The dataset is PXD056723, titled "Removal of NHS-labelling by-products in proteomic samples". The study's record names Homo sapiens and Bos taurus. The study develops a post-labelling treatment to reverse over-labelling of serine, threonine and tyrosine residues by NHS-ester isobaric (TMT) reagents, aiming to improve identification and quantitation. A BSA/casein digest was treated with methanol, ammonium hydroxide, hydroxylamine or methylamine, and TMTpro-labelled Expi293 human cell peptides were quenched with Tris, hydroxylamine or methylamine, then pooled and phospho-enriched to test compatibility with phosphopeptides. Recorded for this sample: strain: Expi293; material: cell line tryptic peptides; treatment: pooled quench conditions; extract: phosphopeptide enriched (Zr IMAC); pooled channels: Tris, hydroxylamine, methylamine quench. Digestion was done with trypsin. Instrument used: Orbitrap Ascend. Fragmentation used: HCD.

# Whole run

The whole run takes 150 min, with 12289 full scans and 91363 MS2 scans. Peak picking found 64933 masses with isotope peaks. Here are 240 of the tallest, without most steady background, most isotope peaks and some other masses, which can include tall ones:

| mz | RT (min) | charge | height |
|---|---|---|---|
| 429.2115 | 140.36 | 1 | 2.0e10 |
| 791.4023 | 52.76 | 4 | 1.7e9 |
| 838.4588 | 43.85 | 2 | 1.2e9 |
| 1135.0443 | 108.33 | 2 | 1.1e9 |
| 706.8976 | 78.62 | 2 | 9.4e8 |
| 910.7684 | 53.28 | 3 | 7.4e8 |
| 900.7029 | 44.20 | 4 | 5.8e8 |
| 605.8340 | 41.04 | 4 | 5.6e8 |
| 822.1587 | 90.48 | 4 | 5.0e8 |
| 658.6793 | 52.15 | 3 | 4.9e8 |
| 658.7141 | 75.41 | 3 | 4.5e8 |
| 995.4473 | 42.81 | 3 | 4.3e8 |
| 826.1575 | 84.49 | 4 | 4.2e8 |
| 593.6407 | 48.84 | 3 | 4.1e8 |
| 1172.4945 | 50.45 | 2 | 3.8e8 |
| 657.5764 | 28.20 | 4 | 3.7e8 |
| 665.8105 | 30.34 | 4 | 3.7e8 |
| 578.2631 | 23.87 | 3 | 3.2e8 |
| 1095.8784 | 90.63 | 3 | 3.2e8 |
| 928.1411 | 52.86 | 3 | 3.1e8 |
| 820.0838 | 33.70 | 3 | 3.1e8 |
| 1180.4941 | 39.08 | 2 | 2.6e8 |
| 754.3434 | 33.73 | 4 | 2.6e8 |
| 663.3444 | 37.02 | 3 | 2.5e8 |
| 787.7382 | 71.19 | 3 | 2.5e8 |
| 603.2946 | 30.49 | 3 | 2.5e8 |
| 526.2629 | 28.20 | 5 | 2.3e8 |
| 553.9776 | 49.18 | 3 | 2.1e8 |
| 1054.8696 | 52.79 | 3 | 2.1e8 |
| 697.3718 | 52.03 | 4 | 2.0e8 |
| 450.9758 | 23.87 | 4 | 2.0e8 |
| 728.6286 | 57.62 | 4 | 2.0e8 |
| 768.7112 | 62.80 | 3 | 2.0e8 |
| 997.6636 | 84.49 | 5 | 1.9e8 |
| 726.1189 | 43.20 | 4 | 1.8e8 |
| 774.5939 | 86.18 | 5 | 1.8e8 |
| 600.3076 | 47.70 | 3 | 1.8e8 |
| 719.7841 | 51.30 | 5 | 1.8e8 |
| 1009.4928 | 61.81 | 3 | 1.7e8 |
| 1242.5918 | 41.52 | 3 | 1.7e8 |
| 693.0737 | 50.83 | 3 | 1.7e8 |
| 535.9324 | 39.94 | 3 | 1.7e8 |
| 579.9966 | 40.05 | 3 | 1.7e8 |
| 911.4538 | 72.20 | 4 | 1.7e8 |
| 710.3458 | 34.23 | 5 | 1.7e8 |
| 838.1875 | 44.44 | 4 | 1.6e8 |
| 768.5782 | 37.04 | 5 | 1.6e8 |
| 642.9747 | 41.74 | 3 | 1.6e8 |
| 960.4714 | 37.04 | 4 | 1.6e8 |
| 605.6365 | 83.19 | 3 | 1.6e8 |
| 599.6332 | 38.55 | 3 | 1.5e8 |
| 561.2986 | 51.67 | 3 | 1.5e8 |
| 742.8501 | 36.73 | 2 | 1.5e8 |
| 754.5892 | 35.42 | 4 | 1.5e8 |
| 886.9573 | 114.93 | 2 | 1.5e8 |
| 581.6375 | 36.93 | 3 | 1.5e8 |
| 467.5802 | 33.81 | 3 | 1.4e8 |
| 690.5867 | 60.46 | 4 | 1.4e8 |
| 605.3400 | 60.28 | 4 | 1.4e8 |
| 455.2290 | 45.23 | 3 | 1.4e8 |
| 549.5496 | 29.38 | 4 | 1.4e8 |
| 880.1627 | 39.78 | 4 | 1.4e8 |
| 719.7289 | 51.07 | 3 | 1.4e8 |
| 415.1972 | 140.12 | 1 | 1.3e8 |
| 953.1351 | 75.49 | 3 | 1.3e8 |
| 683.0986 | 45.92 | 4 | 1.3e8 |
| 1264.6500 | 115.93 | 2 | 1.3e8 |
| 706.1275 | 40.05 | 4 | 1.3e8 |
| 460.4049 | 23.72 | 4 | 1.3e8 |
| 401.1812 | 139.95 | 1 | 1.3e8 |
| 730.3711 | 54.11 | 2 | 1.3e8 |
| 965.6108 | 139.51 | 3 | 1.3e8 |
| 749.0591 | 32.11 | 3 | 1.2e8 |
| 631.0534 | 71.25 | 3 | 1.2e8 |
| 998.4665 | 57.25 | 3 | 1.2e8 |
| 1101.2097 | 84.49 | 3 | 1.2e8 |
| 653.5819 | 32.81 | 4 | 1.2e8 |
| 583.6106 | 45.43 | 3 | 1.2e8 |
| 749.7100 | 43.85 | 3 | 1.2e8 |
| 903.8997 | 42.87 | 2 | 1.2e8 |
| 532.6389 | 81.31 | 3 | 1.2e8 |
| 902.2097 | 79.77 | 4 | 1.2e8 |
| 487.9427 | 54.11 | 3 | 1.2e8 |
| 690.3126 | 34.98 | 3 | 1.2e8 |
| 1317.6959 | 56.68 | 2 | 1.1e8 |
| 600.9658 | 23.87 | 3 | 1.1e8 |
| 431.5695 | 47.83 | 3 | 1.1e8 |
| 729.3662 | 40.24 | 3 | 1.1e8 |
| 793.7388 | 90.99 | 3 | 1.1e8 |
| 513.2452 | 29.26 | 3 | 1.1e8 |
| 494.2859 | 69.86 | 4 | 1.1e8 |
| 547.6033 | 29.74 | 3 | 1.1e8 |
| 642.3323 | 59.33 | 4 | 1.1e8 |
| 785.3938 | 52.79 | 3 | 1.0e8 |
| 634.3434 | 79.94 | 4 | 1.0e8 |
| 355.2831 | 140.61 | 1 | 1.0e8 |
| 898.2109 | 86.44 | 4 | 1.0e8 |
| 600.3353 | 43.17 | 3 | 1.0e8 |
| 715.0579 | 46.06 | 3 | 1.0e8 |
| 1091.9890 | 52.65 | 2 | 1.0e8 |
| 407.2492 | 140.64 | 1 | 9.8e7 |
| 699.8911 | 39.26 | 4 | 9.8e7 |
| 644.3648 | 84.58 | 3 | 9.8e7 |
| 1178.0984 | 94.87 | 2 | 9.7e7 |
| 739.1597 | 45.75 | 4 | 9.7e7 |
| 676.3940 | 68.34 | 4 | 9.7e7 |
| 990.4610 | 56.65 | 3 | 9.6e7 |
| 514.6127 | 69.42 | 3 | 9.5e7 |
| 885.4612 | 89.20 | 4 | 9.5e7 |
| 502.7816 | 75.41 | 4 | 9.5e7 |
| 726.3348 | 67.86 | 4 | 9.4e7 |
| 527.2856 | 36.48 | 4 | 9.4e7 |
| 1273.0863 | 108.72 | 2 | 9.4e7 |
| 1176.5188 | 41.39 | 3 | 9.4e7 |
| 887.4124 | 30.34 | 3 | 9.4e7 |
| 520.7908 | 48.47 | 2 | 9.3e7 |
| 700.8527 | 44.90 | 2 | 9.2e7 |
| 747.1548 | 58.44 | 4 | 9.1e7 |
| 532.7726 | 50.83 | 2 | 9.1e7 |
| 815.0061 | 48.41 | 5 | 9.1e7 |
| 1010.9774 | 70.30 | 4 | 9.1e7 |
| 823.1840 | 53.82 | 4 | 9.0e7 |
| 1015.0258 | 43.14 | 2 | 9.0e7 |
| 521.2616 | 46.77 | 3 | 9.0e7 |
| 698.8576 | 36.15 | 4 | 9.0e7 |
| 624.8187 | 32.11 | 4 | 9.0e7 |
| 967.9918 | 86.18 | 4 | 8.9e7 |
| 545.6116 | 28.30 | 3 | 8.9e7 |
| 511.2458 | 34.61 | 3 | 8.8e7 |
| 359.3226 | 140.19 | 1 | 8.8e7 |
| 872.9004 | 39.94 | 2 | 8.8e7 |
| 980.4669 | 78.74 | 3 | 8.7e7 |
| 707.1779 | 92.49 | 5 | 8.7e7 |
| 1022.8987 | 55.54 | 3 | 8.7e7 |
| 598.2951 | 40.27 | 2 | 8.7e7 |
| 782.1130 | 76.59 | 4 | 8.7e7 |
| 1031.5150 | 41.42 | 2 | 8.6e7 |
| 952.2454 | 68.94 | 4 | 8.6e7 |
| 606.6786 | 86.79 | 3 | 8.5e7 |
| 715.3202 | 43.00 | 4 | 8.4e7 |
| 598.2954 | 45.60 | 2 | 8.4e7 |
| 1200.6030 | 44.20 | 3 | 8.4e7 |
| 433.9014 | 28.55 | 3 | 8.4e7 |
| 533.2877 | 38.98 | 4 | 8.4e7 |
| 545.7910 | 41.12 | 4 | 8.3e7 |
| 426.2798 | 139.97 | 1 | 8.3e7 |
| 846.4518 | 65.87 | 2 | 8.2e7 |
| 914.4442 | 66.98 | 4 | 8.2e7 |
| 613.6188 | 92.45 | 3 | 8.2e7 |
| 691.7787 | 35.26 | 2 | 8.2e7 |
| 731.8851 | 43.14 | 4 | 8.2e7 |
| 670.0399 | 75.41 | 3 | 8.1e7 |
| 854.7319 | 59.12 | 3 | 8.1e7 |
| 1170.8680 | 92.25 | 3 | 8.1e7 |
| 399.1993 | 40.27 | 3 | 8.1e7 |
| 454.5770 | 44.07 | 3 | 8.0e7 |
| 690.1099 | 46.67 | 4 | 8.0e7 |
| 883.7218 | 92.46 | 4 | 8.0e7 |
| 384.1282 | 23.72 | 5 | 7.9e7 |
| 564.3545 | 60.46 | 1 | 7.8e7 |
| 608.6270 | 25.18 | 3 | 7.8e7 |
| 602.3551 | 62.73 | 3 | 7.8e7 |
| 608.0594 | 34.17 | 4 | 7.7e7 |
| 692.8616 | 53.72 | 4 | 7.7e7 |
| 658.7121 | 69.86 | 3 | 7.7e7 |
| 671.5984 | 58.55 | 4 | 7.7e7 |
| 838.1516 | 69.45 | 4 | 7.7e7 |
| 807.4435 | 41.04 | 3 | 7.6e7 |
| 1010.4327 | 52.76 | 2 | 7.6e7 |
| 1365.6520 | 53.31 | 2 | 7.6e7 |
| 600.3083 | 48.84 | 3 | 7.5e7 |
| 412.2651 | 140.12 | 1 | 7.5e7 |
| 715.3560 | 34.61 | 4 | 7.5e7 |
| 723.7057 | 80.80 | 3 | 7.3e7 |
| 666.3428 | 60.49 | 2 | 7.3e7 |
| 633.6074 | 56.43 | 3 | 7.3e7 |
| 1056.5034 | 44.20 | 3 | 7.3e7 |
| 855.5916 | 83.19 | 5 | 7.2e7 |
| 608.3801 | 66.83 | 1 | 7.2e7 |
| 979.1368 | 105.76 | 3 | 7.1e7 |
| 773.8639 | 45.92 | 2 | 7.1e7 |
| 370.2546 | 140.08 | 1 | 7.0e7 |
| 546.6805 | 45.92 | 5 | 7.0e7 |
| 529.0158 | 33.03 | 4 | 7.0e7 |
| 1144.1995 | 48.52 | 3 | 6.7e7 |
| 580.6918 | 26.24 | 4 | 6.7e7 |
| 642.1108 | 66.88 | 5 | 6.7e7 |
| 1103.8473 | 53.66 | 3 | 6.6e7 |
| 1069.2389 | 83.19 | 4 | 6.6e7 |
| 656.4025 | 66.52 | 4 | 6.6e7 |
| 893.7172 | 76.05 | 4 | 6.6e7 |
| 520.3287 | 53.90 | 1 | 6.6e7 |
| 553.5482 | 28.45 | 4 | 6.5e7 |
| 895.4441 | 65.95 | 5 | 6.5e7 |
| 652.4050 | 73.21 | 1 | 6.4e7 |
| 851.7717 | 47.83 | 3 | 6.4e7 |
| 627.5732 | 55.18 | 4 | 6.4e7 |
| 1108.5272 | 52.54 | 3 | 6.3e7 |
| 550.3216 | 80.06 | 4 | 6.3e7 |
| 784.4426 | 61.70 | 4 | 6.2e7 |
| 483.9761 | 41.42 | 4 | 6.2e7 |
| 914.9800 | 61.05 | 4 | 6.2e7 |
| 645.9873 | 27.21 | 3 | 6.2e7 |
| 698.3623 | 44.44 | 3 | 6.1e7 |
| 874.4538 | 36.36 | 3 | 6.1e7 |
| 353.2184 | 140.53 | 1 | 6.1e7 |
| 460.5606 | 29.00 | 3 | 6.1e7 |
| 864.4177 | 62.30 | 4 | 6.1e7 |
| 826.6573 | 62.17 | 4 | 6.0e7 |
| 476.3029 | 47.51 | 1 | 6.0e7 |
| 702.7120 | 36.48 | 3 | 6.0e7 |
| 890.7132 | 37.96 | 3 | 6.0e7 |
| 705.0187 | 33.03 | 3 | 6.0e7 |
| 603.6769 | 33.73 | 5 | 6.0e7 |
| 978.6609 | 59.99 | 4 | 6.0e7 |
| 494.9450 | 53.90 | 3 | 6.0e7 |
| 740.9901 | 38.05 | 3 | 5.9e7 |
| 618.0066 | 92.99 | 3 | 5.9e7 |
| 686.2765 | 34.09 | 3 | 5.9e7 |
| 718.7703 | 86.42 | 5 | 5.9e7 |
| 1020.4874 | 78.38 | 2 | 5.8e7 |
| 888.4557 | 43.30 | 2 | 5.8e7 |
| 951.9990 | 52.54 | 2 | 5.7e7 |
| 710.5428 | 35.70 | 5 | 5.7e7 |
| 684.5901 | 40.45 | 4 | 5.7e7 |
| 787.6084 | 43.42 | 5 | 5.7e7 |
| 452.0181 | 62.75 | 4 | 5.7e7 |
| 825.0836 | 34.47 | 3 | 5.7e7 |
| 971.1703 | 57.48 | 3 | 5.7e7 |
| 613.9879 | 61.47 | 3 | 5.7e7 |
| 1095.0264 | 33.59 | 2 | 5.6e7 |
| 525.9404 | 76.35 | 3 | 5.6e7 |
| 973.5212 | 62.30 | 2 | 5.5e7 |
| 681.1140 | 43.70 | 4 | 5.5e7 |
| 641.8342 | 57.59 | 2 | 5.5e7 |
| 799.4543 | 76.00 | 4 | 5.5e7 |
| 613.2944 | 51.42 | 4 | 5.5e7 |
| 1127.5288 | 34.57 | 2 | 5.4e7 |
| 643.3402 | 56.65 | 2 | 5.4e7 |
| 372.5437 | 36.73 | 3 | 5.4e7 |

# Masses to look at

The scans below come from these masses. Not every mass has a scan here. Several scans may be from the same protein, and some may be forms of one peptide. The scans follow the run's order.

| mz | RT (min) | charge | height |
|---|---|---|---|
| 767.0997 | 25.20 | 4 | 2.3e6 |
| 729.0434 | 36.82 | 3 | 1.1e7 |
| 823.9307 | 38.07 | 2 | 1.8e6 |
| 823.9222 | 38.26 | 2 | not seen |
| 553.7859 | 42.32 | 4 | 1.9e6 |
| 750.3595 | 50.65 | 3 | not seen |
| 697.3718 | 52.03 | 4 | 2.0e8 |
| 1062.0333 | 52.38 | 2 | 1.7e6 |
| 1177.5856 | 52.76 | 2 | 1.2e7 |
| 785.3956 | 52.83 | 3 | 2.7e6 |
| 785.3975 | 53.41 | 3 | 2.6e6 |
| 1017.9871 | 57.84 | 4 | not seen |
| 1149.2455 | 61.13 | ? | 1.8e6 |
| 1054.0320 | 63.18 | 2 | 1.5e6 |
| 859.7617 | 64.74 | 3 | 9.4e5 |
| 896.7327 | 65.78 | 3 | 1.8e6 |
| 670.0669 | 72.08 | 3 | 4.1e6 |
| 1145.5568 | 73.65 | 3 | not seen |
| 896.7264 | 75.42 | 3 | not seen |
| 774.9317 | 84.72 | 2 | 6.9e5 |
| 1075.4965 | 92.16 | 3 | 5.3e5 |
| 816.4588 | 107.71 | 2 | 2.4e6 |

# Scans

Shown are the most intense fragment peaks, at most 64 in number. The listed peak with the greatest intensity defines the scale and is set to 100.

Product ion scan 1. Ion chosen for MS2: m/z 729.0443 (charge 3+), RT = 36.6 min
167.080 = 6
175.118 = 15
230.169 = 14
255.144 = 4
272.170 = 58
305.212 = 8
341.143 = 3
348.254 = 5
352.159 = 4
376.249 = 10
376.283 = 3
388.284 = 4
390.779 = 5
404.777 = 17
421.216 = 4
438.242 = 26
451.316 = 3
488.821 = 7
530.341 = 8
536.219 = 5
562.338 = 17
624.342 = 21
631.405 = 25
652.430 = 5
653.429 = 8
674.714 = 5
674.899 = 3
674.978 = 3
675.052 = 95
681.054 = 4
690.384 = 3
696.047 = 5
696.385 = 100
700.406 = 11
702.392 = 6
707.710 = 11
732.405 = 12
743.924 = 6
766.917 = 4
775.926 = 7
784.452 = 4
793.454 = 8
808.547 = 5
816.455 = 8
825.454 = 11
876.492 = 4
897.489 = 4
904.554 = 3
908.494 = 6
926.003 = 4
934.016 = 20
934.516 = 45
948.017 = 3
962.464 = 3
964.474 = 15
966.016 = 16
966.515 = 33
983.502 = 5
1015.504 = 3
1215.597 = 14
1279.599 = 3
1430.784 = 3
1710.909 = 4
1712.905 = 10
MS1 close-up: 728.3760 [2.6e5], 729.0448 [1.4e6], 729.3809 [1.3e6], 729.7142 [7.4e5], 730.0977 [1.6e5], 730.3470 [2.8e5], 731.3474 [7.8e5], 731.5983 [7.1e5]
Hits:
- [TMTpro]-AK[TMTpro]PAM[Oxidation]PQDSVPS[Phospho]PR, probability 99%
Source protein: ATP-citrate synthase (ACLY, P53396)
Peak identities: y1 = 175.118, y2 = 272.170, y4 = 536.219, b1 = 376.249, b2 = 808.547, b2++ = 404.777, b4++ = 488.821, b5++ = 562.338, b7++ = 674.899, b8++ = 732.405, b9++ = 775.926, b10++ = 825.454, y2-NH3 = 255.144, y4-H3PO4 = 438.242, y6-H3PO4 = 624.342, y9-H3PO4 = 964.474, y12-H3PO4 = 1279.599, b9-H2O++ = 766.917, b10-H2O++ = 816.455, b12-H3PO4++ = 908.494, a1 = 348.254, p-H3PO4+++ = 696.385, p-CH4SO+++ = 707.710, internal-PQD = 341.143, intact tag = 305.212

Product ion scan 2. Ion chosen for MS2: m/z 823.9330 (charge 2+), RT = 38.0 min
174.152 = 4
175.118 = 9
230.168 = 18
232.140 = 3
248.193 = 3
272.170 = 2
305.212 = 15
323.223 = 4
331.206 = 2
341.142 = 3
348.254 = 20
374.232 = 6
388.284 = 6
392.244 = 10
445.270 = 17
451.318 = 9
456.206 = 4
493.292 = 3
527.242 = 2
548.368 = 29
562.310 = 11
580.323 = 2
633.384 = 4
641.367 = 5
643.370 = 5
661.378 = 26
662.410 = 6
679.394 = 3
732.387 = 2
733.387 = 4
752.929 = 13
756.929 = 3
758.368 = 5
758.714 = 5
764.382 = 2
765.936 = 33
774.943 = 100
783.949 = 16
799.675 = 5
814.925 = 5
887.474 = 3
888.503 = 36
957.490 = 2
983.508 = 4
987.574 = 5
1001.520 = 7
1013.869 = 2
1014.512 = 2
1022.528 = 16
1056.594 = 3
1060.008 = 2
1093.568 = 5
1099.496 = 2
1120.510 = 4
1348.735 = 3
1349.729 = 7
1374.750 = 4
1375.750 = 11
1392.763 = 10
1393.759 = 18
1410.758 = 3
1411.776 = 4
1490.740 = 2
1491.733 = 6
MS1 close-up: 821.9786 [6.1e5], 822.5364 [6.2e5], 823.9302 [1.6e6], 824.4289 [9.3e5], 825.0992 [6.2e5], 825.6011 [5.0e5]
Hits:
- [TMTpro]-STS[Phospho]VPENPK[TMTpro], probability 99%
Source protein: Glucocorticoid receptor (NR3C1, P04150)
Peak identities: y1 = 451.318, y2 = 548.368, y3 = 662.410, y5 = 888.503, y6 = 987.574, b1 = 392.244, b2 = 493.292, b7 = 1099.496, y7-H3PO4 = 1056.594, b3-H3PO4 = 562.310, b4-H3PO4 = 661.378, b6-H3PO4 = 887.474, b7-H3PO4 = 1001.520, p-H3PO4++ = 774.943, p-H2O++ = 814.925, internal-PEN = 341.142, intact tag = 305.212

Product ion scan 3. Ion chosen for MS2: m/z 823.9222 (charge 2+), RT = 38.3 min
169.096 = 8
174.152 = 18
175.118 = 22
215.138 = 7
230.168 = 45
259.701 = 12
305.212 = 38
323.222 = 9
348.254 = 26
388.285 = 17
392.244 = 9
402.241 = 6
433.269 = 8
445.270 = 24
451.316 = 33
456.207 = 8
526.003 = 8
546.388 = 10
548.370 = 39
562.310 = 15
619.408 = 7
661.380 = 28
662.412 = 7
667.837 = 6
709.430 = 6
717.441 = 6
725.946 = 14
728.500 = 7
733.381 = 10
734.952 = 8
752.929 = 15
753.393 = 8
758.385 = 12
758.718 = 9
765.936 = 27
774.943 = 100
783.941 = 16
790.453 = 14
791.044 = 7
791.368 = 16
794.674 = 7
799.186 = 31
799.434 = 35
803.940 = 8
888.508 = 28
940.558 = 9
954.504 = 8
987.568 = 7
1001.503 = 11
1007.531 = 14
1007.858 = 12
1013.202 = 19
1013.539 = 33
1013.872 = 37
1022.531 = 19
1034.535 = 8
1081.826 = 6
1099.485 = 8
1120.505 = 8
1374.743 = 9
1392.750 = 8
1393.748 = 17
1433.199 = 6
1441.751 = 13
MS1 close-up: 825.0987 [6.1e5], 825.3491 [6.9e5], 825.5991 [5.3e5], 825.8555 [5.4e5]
Same precursor as scan 2 and at about the same time. Shared peaks include scan 2's b1, b7, y1, y2, y3, y5 and y6.
Hits:
- [TMTpro]-STS[Phospho]VPENPK[TMTpro], probability 65%
- [TMTpro]-ST[Phospho]SVPENPK[TMTpro], probability 30%
These differ only in where the modification sits.
Source protein: Glucocorticoid receptor (NR3C1, P04150)
Peak identities (top candidate): y1 = 451.316, y2 = 548.370, y3 = 662.412, y5 = 888.508, y6 = 987.568, b1 = 392.244, b7 = 1099.485, b3-H3PO4 = 562.310, b4-H3PO4 = 661.380, p-H3PO4++ = 774.943, intact tag = 305.212

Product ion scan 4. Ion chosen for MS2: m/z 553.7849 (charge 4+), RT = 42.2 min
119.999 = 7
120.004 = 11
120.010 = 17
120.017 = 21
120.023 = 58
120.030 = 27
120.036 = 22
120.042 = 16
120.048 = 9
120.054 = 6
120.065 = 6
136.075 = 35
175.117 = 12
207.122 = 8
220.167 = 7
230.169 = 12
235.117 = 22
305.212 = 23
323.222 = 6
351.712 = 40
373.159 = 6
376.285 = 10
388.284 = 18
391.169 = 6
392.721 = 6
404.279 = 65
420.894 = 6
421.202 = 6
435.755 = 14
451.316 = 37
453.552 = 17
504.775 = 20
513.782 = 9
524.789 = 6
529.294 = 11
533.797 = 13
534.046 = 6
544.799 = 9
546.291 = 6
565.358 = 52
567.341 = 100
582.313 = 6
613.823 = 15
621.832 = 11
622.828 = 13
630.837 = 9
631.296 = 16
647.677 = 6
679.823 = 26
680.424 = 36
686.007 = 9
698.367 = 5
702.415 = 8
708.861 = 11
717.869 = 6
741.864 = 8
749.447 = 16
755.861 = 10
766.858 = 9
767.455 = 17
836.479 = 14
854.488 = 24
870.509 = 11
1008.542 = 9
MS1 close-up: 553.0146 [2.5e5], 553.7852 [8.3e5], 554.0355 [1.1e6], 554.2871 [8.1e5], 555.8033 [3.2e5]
Hits:
- [TMTpro]-VYISSPHSS[Phospho]PAHNK[TMTpro], probability 70%
- [TMTpro]-VYISSPHS[Phospho]SPAHNK[TMTpro], probability 30%
These differ only in where the modification sits.
Source protein: WD repeat-containing protein 11 (WDR11, Q9BZH6)
Peak identities (top candidate): y1 = 451.316, y2 = 565.358, y3 = 702.415, y3++ = 351.712, y5 = 870.509, y5++ = 435.755, y8++ = 631.296, y8+++ = 421.202, y9++ = 679.823, y9+++ = 453.552, y11++ = 766.858, b1 = 404.279, b2 = 567.341, b3 = 680.424, b4 = 767.455, b5 = 854.488, b7++ = 544.799, b11++ = 755.861, y7-H3PO4++ = 513.782, y8-H3PO4++ = 582.313, y9-H3PO4++ = 630.837, y11-H3PO4++ = 717.869, b4-H2O = 749.447, b5-H2O = 836.479, b9-H3PO4++ = 622.828, a1 = 376.285, p-H3PO4++++ = 529.294, internal-PH-CO = 207.122, internal-PH = 235.117, immonium Y = 136.075, intact tag = 305.212

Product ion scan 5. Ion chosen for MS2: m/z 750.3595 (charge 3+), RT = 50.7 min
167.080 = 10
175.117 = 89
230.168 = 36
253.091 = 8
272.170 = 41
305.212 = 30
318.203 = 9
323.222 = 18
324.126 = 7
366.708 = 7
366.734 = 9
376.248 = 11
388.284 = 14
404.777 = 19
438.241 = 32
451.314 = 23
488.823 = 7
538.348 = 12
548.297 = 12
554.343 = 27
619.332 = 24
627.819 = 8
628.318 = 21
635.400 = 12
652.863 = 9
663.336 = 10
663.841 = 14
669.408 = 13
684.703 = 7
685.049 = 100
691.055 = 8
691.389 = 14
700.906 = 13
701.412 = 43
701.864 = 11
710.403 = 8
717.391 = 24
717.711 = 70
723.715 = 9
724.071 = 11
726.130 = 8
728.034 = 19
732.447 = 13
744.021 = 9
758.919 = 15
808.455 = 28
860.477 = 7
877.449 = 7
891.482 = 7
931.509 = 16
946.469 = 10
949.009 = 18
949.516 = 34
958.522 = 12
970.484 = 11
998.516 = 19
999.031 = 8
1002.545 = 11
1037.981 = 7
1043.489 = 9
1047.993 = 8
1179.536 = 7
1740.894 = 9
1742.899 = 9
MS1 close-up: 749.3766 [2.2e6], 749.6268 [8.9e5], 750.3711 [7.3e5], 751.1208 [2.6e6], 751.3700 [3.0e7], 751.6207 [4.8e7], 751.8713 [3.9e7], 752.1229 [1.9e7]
Compared with scan 1, the neutral mass is about 63.95 Da heavier. The peaks in common include scan 1's b1, b2++, b4++, y1 and y2.
Hits:
- [TMTpro]-AK[TMTpro]PAMPQDS[Phospho]VPS[Phospho]PR, probability 90%
Source protein: ATP-citrate synthase (ACLY, P53396)
Peak identities: y1 = 175.117, y2 = 272.170, b1 = 376.248, b2++ = 404.777, b4++ = 488.823, b5++ = 554.343, b13++ = 1037.981, y4-H3PO4 = 438.241, b9-H3PO4++ = 758.919, b10-H3PO4++ = 808.455, p-H3PO4+++ = 717.711, intact tag = 305.212

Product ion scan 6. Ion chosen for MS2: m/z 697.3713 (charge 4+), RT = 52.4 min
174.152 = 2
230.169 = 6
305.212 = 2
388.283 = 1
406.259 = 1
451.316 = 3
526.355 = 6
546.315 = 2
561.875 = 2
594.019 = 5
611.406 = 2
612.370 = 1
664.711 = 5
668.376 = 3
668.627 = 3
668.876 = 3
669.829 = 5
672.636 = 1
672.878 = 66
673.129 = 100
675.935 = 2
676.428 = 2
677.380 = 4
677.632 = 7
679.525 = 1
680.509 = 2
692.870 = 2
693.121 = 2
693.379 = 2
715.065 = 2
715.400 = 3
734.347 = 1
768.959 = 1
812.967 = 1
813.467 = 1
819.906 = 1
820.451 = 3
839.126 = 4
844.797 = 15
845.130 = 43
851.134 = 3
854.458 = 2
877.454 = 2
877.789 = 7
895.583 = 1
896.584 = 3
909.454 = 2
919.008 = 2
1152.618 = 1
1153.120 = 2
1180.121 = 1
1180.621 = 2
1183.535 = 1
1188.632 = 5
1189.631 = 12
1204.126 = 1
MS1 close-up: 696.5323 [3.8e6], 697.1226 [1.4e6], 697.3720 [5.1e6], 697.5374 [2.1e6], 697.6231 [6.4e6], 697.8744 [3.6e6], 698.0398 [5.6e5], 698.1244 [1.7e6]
Hits:
- [TMTpro]-TAS[Phospho]FSESRADEVAPAK[TMTpro]K[TMTpro], probability 70%
- [TMTpro]-TASFS[Phospho]ESRADEVAPAK[TMTpro]K[TMTpro], probability 20%
- [TMTpro]-TASFSES[Phospho]RADEVAPAK[TMTpro]K[TMTpro], probability 10%
These differ only in where the modification sits.
Source protein: ATP-citrate synthase (ACLY, P53396)
Peak identities (top candidate): y1 = 451.316, y4++ = 526.355, y5++ = 561.875, y6++ = 611.406, y9++ = 768.959, y11+++ = 594.019, y14+++ = 715.065, b1 = 406.259, b3-H3PO4 = 546.315, b4-H3PO4 = 693.379, b6-H3PO4 = 909.454, b10-H3PO4++ = 669.829, b11-H3PO4++ = 734.347, p-H3PO4++++ = 672.878, p-H2O++++ = 692.870, p-NH3++++ = 693.121, intact tag = 305.212, p-H3PO4++++ M+1 = 673.129, y14+++ M+1 = 715.400

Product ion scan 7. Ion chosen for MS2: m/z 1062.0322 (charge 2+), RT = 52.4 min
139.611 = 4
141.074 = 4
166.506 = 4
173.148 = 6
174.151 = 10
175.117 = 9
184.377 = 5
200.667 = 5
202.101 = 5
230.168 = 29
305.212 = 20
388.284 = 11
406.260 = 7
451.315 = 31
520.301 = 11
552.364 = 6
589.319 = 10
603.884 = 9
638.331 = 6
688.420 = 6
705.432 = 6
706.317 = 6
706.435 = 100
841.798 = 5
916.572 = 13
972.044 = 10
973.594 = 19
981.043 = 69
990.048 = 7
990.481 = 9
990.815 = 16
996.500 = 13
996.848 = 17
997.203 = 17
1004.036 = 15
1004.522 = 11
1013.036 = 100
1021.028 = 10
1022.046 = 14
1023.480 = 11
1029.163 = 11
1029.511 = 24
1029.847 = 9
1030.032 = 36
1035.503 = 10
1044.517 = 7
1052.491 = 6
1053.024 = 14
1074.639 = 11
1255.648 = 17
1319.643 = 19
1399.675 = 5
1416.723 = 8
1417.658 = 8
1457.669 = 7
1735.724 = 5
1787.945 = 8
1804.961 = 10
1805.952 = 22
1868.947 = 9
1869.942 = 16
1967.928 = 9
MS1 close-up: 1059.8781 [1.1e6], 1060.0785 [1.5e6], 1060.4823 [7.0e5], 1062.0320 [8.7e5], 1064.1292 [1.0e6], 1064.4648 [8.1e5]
Hits:
- [TMTpro]-TNS[Phospho]M[Oxidation]GSATGPLPGTK[TMTpro], probability 80%
- [TMTpro]-TNSM[Oxidation]GS[Phospho]ATGPLPGTK[TMTpro], probability 15%
These differ only in where the modification sits.
Source protein: Zinc finger protein 609 (ZNF609, O15014)
Peak identities (top candidate): y1 = 451.315, y2 = 552.364, y4 = 706.435, y6 = 916.572, y7 = 973.594, y8 = 1074.639, b1 = 406.260, b2 = 520.301, y4-H2O = 688.420, b3-H3PO4 = 589.319, b8-H3PO4 = 1052.491, b11-H3PO4 = 1319.643, p-H3PO4++ = 1013.036, p-CH4SO++ = 1030.032, p-H2O++ = 1053.024, intact tag = 305.212

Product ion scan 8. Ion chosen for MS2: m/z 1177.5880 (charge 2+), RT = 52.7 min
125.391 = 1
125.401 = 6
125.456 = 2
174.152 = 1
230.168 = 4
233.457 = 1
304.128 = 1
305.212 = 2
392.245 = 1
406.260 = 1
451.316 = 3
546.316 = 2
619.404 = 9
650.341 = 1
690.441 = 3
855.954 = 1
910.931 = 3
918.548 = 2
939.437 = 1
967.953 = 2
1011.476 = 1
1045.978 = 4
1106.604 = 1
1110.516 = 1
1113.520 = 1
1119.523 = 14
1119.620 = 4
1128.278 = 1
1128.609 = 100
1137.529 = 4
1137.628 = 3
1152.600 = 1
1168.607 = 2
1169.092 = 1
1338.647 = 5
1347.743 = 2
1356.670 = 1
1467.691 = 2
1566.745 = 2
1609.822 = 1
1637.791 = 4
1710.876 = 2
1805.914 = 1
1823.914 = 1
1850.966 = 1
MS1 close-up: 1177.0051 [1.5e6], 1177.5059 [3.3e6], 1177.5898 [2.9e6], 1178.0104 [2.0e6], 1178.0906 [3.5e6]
Hits:
- [TMTpro]-TAS[Phospho]FSESRADEVAPAK[TMTpro], probability 98%
Source protein: ATP-citrate synthase (ACLY, P53396)
Peak identities: y1 = 451.316, y3 = 619.404, y4 = 690.441, y6 = 918.548, y10 = 1347.743, y13 = 1710.876, y13++ = 855.954, y14++ = 939.437, b1 = 406.260, b3-H3PO4 = 546.316, b10-H3PO4 = 1338.647, b11-H3PO4 = 1467.691, b12-H3PO4 = 1566.745, b13-H3PO4 = 1637.791, p-H3PO4++ = 1128.609, intact tag = 305.212

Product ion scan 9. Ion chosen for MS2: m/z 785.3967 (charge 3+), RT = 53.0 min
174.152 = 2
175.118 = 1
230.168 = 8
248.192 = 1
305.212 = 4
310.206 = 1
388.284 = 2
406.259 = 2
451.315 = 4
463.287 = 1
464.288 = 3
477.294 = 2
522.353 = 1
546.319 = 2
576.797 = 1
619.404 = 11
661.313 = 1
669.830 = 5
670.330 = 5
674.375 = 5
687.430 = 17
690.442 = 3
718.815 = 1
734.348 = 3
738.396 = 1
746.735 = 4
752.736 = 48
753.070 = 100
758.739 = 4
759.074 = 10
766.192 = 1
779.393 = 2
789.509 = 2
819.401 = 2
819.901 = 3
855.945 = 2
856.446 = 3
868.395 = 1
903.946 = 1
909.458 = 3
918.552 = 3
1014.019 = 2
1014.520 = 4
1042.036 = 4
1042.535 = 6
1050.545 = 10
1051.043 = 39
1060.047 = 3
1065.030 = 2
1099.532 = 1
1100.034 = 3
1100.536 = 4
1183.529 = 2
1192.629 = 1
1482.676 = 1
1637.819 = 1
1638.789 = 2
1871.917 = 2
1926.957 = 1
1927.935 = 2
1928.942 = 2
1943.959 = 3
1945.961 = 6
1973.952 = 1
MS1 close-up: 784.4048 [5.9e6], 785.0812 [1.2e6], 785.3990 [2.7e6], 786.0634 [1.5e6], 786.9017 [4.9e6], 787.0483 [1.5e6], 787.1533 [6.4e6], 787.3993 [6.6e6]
The same neutral mass as scan 8, in a different charge state and at about the same time. Shared peaks include that scan's b1, y1, y3, y4, y6 and y13++.
Hits:
- [TMTpro]-TAS[Phospho]FSESRADEVAPAK[TMTpro], probability 95%
Source protein: ATP-citrate synthase (ACLY, P53396)
Peak identities: y1 = 451.315, y2 = 522.353, y3 = 619.404, y3++ = 310.206, y4 = 690.442, y5 = 789.509, y6 = 918.552, y10++ = 674.375, y13++ = 855.945, b1 = 406.259, b2 = 477.294, b10++ = 718.815, b13++ = 868.395, b3-H3PO4 = 546.319, b6-H3PO4 = 909.458, b8-H3PO4++ = 576.797, b10-H3PO4++ = 669.830, b11-H3PO4++ = 734.348, b13-H3PO4++ = 819.401, p-H3PO4+++ = 752.736, p-H2O+++ = 779.393, intact tag = 305.212, b10-H3PO4++ M+1 = 670.330, p-H3PO4+++ M+1 = 753.070, b13-H3PO4++ M+1 = 819.901, y13++ M+1 = 856.446

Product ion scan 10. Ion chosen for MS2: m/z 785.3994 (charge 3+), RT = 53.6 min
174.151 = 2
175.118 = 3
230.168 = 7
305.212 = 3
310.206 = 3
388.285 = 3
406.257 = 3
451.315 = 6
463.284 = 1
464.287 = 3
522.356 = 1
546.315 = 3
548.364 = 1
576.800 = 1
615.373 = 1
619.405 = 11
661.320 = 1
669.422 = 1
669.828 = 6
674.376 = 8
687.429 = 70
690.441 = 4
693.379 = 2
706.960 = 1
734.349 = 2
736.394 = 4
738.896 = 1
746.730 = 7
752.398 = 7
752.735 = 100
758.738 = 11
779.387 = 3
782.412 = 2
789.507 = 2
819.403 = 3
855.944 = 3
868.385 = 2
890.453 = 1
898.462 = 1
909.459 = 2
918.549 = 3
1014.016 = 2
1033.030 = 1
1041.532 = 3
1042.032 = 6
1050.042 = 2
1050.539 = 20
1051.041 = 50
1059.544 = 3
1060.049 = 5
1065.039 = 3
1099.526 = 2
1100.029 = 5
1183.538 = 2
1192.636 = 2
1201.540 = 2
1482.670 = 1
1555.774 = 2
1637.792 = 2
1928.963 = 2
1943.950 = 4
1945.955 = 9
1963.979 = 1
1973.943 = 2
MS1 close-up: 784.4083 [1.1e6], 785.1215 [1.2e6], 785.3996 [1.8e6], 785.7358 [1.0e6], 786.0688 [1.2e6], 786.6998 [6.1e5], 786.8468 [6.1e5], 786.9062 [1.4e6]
Same precursor as scan 9. Recurring here: scan 9's y2, y3, y3++, y4, y5, y6, y10++ and y13++.
Hits:
- [TMTpro]-TAS[Phospho]FSESRADEVAPAK[TMTpro], probability 98%
Source protein: ATP-citrate synthase (ACLY, P53396)
Peak identities: y1 = 451.315, y2 = 522.356, y3 = 619.405, y3++ = 310.206, y4 = 690.441, y5 = 789.507, y6 = 918.549, y10++ = 674.376, y11++ = 738.896, y12++ = 782.412, y13++ = 855.944, b1 = 406.257, b13++ = 868.385, y14-H3PO4++ = 890.453, b3-H3PO4 = 546.315, b4-H3PO4 = 693.379, b6-H3PO4 = 909.459, b8-H3PO4++ = 576.800, b10-H3PO4++ = 669.828, b11-H3PO4++ = 734.349, b13-H3PO4 = 1637.792, b13-H3PO4++ = 819.403, p-H3PO4+++ = 752.735, p-H2O+++ = 779.387, intact tag = 305.212

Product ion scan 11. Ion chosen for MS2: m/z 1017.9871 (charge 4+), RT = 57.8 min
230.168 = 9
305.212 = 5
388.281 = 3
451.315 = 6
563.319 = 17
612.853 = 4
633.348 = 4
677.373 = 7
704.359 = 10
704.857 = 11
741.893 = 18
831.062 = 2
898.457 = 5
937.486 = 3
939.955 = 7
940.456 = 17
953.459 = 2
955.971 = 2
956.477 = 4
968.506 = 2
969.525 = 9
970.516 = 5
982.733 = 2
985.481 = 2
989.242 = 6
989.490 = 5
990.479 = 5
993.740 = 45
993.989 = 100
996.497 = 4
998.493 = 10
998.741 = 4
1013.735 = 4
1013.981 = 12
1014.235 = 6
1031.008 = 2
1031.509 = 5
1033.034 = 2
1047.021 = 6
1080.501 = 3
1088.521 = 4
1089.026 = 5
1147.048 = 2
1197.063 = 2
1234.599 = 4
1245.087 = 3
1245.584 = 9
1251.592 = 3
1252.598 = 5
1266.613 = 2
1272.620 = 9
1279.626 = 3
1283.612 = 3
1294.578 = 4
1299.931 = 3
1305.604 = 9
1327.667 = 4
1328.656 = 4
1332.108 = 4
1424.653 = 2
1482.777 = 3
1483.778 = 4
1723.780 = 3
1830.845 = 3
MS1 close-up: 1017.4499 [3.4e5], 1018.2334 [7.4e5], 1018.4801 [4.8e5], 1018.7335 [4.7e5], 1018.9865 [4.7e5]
Hits:
- [TMTpro]-SK[TMTpro]EGDVEEPTDDS[Phospho]LPTTGDAGGREPMEEK[TMTpro], probability 90%
Source protein: General transcription factor 3C polypeptide 4 (GTF3C4, Q9UKN8)
Peak identities: y1 = 451.315, y5 = 937.486, y10++ = 704.359, y15++ = 939.955, y16++ = 996.497, b5++ = 563.319, b6++ = 612.853, b7++ = 677.373, b8 = 1482.777, b8++ = 741.893, b11++ = 898.457, b12++ = 955.971, b17++ = 1245.584, y17-H3PO4++ = 1031.008, y18-H3PO4++ = 1088.521, y21-H3PO4++ = 1245.087, b13-H3PO4++ = 990.479, b14-H3PO4++ = 1047.021, intact tag = 305.212, y10++ M+1 = 704.857, b12++ M+1 = 956.477, y18-H3PO4++ M+1 = 1089.026, b8 M+1 = 1483.778

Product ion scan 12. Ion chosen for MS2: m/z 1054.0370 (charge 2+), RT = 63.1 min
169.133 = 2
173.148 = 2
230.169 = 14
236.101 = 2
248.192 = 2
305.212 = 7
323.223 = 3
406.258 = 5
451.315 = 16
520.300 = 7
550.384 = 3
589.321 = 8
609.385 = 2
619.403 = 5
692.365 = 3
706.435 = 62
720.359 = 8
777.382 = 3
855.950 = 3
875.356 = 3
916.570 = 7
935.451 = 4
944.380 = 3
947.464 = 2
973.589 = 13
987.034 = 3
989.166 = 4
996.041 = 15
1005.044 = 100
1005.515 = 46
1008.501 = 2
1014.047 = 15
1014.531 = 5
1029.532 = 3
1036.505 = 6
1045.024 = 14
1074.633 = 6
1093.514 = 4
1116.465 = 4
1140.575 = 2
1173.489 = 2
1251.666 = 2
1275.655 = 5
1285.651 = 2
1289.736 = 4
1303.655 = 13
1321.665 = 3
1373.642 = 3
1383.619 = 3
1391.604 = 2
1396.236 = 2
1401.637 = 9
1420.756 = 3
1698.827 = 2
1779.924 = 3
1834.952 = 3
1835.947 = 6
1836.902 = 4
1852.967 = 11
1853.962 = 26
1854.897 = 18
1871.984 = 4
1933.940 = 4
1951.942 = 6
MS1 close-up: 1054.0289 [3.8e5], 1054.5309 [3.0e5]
Hits:
- [TMTpro]-TNS[Phospho]MGSATGPLPGTK[TMTpro], probability 99%
Source protein: Zinc finger protein 609 (ZNF609, O15014)
Peak identities: y1 = 451.315, y3 = 609.385, y4 = 706.435, y6 = 916.570, y7 = 973.589, y8 = 1074.633, y11 = 1289.736, y12 = 1420.756, b1 = 406.258, b2 = 520.300, b5 = 875.356, b11 = 1401.637, b3-H3PO4 = 589.321, b4-H3PO4 = 720.359, b5-H3PO4 = 777.382, b6-H2O = 944.380, b7-H3PO4 = 935.451, b8-H2O = 1116.465, b9-H3PO4 = 1093.514, b9-H2O = 1173.489, b11-H3PO4 = 1303.655, b11-H2O = 1383.619, p-H3PO4++ = 1005.044, p-H2O++ = 1045.024, intact tag = 305.212

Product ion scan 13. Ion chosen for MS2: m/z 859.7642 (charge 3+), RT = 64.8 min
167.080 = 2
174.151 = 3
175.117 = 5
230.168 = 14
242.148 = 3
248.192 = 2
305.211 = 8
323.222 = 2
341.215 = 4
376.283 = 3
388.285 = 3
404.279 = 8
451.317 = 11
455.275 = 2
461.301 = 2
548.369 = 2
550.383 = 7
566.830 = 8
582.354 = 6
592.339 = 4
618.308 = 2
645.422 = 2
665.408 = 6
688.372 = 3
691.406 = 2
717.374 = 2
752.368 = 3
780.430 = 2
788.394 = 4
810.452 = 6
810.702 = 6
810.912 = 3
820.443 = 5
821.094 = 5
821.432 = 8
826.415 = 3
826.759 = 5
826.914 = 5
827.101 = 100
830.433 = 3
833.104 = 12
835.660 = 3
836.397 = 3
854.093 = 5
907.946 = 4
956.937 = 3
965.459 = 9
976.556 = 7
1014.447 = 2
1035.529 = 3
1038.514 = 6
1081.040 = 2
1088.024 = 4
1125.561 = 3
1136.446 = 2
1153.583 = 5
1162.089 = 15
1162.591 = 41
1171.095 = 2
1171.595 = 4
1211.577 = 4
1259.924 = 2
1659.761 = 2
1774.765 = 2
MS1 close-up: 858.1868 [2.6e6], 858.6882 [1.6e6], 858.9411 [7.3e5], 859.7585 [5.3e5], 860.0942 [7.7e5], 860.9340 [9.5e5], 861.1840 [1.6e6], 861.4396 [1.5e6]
Hits:
- [TMTpro]-VGMVETNS[Phospho]QDRPVDDVK[TMTpro], probability 90%
- [TMTpro]-VGMVET[Phospho]NSQDRPVDDVK[TMTpro], probability 10%
These differ only in where the modification sits.
Source protein: Peptidyl-prolyl cis-trans isomerase-like 1 (PPIL1, Q9Y3C6)
Peak identities (top candidate): y1 = 451.317, y2 = 550.383, y3 = 665.408, y4 = 780.430, y6 = 976.556, y7++ = 566.830, y9++ = 688.372, b1 = 404.279, b2 = 461.301, b3 = 592.339, b4 = 691.406, b5 = 820.443, b7 = 1035.529, b14++ = 956.937, b15++ = 1014.447, y12-H3PO4++ = 830.433, y16-H3PO4++ = 1038.514, b11-H3PO4++ = 752.368, b14-H3PO4++ = 907.946, b15-H3PO4++ = 965.459, a1 = 376.283, p-H3PO4+++ = 827.101, intact tag = 305.211

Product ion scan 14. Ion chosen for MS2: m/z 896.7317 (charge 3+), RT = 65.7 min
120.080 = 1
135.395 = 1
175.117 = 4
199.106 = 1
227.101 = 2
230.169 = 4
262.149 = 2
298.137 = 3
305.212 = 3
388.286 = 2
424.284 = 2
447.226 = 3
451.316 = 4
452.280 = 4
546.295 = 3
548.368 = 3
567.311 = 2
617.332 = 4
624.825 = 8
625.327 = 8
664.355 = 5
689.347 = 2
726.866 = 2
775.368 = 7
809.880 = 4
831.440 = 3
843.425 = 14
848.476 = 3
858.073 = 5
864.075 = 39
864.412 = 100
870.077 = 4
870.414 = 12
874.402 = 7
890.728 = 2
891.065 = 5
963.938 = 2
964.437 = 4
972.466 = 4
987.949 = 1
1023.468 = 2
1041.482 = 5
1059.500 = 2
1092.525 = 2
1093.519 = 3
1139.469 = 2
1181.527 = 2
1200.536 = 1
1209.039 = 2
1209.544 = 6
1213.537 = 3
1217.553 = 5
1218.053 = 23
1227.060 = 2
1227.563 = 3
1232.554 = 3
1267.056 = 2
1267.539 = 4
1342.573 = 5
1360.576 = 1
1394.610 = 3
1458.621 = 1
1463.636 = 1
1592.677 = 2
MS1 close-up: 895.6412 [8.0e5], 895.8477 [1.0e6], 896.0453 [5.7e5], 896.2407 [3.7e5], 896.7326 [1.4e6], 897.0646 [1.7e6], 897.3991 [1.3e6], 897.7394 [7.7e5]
Hits:
- [TMTpro]-FPDRLAEDEGDS[Phospho]EPEAVGQSR, probability 99%
Source protein: Tyrosine-protein kinase BAZ1B (BAZ1B, Q9UIG0)
Peak identities: y1 = 175.117, y2 = 262.149, y4 = 447.226, y5 = 546.295, y6 = 617.332, y8 = 843.425, y9 = 972.466, y10 = 1139.469, b1 = 452.280, b3 = 664.355, b7++ = 567.311, b8++ = 624.825, b9++ = 689.347, b11++ = 775.368, y10-H3PO4 = 1041.482, y12-H3PO4 = 1213.537, y13-H3PO4 = 1342.573, y18-H3PO4++ = 963.938, b12-H3PO4++ = 809.880, b13-H3PO4++ = 874.402, a1 = 424.284, p-H3PO4+++ = 864.075, p-H2O+++ = 890.728, p-NH3+++ = 891.065, internal-PEA = 298.137, immonium F = 120.080, intact tag = 305.212, b8++ M+1 = 625.327, p-H3PO4+++ M+1 = 864.412, y18-H3PO4++ M+1 = 964.437

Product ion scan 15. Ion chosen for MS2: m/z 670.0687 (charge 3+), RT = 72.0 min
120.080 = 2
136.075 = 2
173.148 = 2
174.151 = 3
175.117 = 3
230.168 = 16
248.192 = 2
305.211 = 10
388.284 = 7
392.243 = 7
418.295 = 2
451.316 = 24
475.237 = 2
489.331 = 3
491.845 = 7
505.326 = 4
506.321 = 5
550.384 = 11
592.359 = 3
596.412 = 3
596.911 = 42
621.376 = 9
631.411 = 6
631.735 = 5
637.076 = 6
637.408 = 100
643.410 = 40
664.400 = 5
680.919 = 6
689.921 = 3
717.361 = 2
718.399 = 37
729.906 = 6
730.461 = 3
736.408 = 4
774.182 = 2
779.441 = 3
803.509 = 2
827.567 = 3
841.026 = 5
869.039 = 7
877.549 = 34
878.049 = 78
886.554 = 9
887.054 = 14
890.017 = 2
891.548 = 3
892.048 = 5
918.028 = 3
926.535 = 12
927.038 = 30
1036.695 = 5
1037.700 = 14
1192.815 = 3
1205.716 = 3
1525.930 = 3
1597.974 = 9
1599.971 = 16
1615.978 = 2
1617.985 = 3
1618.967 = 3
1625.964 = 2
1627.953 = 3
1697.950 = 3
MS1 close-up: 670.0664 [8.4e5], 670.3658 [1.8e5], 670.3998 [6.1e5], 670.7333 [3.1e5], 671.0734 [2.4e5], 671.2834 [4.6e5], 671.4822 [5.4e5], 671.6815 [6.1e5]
Hits:
- [TMTpro]-SLSGS[Phospho]PLK[TMTpro]VK[TMTpro], probability 99%
Source protein: Tyrosine-protein kinase BAZ1B (BAZ1B, Q9UIG0)
Peak identities: y1 = 451.316, y2 = 550.384, y3++ = 491.845, y5 = 1192.815, y5++ = 596.911, b1 = 392.243, b2 = 505.326, b3 = 592.359, b8++ = 729.906, b9++ = 779.441, b5-H3PO4 = 718.399, b8-H3PO4++ = 680.919, p-H3PO4+++ = 637.408, intact tag = 305.211

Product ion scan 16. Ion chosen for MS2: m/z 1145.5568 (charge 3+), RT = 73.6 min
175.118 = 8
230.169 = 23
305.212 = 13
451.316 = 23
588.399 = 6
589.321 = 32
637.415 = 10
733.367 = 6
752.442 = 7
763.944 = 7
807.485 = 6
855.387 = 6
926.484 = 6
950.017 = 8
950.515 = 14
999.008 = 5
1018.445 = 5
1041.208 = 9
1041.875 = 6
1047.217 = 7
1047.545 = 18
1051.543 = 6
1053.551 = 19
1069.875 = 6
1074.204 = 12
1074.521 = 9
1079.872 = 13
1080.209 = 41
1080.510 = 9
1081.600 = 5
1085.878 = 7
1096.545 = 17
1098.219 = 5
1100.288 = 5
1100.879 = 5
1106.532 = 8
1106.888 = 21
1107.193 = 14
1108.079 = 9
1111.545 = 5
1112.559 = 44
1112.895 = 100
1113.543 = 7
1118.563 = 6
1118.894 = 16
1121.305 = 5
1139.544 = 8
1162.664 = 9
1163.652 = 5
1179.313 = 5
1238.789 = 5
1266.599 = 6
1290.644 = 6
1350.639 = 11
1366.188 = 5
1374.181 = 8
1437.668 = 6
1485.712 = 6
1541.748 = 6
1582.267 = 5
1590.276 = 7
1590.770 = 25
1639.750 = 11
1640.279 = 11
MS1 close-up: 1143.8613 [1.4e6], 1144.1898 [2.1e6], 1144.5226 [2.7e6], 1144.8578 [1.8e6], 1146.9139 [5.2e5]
Hits:
- [TMTpro]-TNS[Phospho]PAYSDISDAGEDGEGK[TMTpro]VDSVK[TMTpro] at M+1, probability 85%
- anything else, probability 15%
Source protein: Zinc finger protein 609 (ZNF609, O15014)
Peak identities: y1 = 451.316, y3 = 637.415, y4 = 752.442, y9++ = 763.944, y13++ = 950.017, y21++ = 1374.181, b5 = 855.387, b6 = 1018.445, y14-NH3++ = 999.008, b3-H3PO4 = 589.321, b11-H3PO4 = 1437.668, p-H3PO4+++ = 1112.559, p-NH3+++ = 1139.544, intact tag = 305.212, y13++ M+1 = 950.515, p-H3PO4+++ M+1 = 1112.895

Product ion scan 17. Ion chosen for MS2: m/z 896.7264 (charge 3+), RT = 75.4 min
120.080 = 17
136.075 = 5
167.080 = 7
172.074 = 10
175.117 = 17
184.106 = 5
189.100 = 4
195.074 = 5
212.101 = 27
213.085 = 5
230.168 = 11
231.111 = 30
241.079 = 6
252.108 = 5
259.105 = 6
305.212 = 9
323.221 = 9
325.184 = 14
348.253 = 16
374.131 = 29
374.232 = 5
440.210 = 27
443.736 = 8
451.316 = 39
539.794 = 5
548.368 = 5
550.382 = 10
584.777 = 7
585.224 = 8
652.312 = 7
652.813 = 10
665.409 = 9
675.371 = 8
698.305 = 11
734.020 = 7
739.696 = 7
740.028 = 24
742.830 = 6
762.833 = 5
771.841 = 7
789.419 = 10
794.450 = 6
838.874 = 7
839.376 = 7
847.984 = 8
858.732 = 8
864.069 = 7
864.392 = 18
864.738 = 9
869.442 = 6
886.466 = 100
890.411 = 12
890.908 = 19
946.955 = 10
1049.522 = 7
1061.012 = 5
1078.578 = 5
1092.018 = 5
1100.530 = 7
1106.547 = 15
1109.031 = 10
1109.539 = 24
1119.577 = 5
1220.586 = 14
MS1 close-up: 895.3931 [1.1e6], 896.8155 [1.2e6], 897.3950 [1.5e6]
Hits:
- [Acetyl]-S[Phospho]FDPNLLHNNGHNGYPNGTSAALR, probability 99%
Source protein: Cold shock domain-containing protein E1 (CSDE1, O75534)
Peak identities: y1 = 175.117, y7 = 675.371, y8 = 789.419, y9 = 886.466, y9++ = 443.736, y10 = 1049.522, y11 = 1106.547, y12 = 1220.586, y17++ = 890.411, y18++ = 946.955, y21++ = 1109.031, y21+++ = 739.696, y9-NH3 = 869.442, y21-NH3++ = 1100.530, b2-H3PO4 = 259.105, b3-H3PO4 = 374.131, b5-H3PO4 = 585.224, b6-H3PO4 = 698.305, b13-H3PO4++ = 742.830, p-H3PO4+++ = 864.069, internal-PN-CO = 184.106, internal-PN = 212.101, internal-DP = 213.085, internal-HN = 252.108, internal-PNL = 325.184, internal-DPNL = 440.210, immonium F = 120.080, immonium Y = 136.075, y17++ M+1 = 890.908, y21++ M+1 = 1109.539

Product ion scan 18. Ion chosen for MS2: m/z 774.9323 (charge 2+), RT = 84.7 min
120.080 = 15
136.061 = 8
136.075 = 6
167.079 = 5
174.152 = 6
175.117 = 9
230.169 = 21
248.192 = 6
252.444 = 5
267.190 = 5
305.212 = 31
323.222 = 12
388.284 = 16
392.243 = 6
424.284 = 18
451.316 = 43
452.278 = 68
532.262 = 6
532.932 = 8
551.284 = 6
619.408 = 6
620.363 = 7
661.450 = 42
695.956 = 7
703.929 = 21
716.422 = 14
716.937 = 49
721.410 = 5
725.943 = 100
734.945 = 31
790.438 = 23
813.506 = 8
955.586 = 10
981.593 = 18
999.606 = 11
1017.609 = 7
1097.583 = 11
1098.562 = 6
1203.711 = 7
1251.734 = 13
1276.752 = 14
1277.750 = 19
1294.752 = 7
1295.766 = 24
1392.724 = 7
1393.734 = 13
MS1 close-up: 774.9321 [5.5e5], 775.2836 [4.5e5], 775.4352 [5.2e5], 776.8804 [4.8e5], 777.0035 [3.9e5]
Hits:
- [TMTpro]-FPATS[Phospho]PLK[TMTpro], probability 99%
Source protein: DEP domain-containing protein 1A (DEPDC1, Q5TB30)
Peak identities: y1 = 451.316, y3 = 661.450, y7 = 1097.583, b1 = 452.278, b3 = 620.363, b4 = 721.410, y7-H3PO4 = 999.606, b5-H3PO4 = 790.438, a1 = 424.284, p-H3PO4++ = 725.943, immonium F = 120.080, intact tag = 305.212

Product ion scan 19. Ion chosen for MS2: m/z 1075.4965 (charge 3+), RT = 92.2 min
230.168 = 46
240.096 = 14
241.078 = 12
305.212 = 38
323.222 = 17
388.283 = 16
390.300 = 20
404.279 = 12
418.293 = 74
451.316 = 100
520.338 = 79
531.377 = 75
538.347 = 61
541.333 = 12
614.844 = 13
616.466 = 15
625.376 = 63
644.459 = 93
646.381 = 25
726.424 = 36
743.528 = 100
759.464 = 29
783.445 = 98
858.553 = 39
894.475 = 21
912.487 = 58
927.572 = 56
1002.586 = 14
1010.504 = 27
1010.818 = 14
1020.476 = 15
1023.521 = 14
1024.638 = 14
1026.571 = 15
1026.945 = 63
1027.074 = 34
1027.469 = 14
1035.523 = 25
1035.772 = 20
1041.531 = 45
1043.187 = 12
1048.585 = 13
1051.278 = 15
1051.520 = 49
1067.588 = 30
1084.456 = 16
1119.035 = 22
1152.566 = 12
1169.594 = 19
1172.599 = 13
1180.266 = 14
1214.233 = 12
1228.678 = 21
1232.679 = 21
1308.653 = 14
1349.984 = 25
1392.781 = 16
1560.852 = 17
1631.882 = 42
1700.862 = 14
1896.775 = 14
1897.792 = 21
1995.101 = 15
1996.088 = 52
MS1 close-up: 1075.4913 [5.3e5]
Hits:
- [TMTpro]-ILLVDS[Phospho]PGM[Oxidation]GNADDEQQEEGTSSK[TMTpro], probability 99%
Source protein: General transcription factor 3C polypeptide 4 (GTF3C4, Q9UKN8)
Peak identities: y1 = 451.316, y2 = 538.347, y3 = 625.376, y4 = 726.424, y5 = 783.445, y6 = 912.487, y7 = 1041.531, y8 = 1169.594, b1 = 418.293, b2 = 531.377, b3 = 644.459, b4 = 743.528, b5 = 858.553, y2-H2O = 520.338, y6-H2O = 894.475, y7-H2O = 1023.521, y8-NH3 = 1152.566, b6-H3PO4 = 927.572, b9-H3PO4 = 1228.678, b9-H2O = 1308.653, a1 = 390.300, a3 = 616.466, intact tag = 305.212

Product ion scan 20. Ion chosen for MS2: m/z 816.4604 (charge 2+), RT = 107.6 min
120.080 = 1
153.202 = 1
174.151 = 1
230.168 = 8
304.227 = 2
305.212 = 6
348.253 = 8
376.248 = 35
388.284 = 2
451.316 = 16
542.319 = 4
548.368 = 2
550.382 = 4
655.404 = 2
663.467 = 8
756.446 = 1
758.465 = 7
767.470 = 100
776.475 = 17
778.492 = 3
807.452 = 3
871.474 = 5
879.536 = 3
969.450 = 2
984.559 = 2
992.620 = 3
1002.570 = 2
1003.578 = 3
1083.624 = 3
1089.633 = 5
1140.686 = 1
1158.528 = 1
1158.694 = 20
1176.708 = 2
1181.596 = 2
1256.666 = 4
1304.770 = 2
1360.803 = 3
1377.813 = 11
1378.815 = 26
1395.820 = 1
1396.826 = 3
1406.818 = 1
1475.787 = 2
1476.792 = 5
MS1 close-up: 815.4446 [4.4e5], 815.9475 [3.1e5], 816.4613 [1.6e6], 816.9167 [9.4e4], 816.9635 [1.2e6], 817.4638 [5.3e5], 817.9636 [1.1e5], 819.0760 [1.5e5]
Hits:
- [TMTpro]-APS[Phospho]LTDLVK[TMTpro], probability 99%
Source protein: Zinc finger protein 609 (ZNF609, O15014)
Peak identities: y1 = 451.316, y2 = 550.382, y3 = 663.467, y4 = 778.492, y5 = 879.536, y6 = 992.620, y8 = 1256.666, b1 = 376.248, b6 = 969.450, b8 = 1181.596, y8-H3PO4 = 1158.694, b3-H3PO4 = 542.319, b4-H3PO4 = 655.404, b5-H3PO4 = 756.446, b6-H3PO4 = 871.474, b7-H3PO4 = 984.559, b8-H3PO4 = 1083.624, a1 = 348.253, p-H3PO4++ = 767.470, p-H2O++ = 807.452, intact tag = 305.212

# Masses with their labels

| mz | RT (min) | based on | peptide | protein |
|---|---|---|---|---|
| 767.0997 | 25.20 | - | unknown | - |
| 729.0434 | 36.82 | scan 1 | [TMTpro]-AK[TMTpro]PAM[Oxidation]PQDSVPS[Phospho]PR | ACLY |
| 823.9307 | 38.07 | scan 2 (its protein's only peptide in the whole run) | [TMTpro]-STS[Phospho]VPENPK[TMTpro] | NR3C1 (rests on one peptide) |
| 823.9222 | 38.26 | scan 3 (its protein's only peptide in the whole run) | [TMTpro]-STS[Phospho]VPENPK[TMTpro] (site uncertain) | NR3C1 (rests on one peptide) |
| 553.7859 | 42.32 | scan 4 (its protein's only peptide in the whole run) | [TMTpro]-VYISSPHSS[Phospho]PAHNK[TMTpro] (site uncertain) | WDR11 (rests on one peptide) |
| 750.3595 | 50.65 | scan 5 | [TMTpro]-AK[TMTpro]PAMPQDS[Phospho]VPS[Phospho]PR | ACLY |
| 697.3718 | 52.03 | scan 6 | [TMTpro]-TAS[Phospho]FSESRADEVAPAK[TMTpro]K[TMTpro] (site uncertain) | ACLY |
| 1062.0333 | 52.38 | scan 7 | [TMTpro]-TNS[Phospho]M[Oxidation]GSATGPLPGTK[TMTpro] (site uncertain) | ZNF609 |
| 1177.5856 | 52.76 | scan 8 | [TMTpro]-TAS[Phospho]FSESRADEVAPAK[TMTpro] | ACLY |
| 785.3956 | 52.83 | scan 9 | [TMTpro]-TAS[Phospho]FSESRADEVAPAK[TMTpro] | ACLY |
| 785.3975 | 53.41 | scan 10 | [TMTpro]-TAS[Phospho]FSESRADEVAPAK[TMTpro] | ACLY |
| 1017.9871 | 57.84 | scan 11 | [TMTpro]-SK[TMTpro]EGDVEEPTDDS[Phospho]LPTTGDAGGREPMEEK[TMTpro] | GTF3C4 |
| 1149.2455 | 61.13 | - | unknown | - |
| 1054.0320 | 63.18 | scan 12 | [TMTpro]-TNS[Phospho]MGSATGPLPGTK[TMTpro] | ZNF609 |
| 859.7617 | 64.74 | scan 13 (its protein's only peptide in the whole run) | [TMTpro]-VGMVETNS[Phospho]QDRPVDDVK[TMTpro] (site uncertain) | PPIL1 (rests on one peptide) |
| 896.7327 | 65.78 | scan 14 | [TMTpro]-FPDRLAEDEGDS[Phospho]EPEAVGQSR | BAZ1B |
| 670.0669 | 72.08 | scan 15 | [TMTpro]-SLSGS[Phospho]PLK[TMTpro]VK[TMTpro] | BAZ1B |
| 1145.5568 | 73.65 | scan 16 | [TMTpro]-TNS[Phospho]PAYSDISDAGEDGEGK[TMTpro]VDSVK[TMTpro] at M+1 | ZNF609 |
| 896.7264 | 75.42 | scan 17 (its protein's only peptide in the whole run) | [Acetyl]-S[Phospho]FDPNLLHNNGHNGYPNGTSAALR | CSDE1 (rests on one peptide) |
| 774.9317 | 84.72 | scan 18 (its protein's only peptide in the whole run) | [TMTpro]-FPATS[Phospho]PLK[TMTpro] | DEPDC1 (rests on one peptide) |
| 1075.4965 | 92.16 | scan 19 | [TMTpro]-ILLVDS[Phospho]PGM[Oxidation]GNADDEQQEEGTSSK[TMTpro] | GTF3C4 |
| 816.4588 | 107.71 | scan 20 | [TMTpro]-APS[Phospho]LTDLVK[TMTpro] | ZNF609 |

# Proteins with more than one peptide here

- Scans 1, 5, 6, 8, 9 and 10: 3 peptides of ATP-citrate synthase (ACLY, P53396). These scans cover residues 453-483 of its 1101 residues.
- Scans 7, 12, 16 and 20: 3 peptides of Zinc finger protein 609 (ZNF609, O15014). These scans cover residues 465-479, 840-863 and 1053-1061 of its 1411 residues.
- Scans 11 and 19: 2 peptides of General transcription factor 3C polypeptide 4 (GTF3C4, Q9UKN8). These scans cover residues 606-629 and 640-668 of its 822 residues.
- Scans 14 and 15: 2 peptides of Tyrosine-protein kinase BAZ1B (BAZ1B, Q9UIG0). These scans cover residues 345-354 and 1457-1477 of its 1483 residues.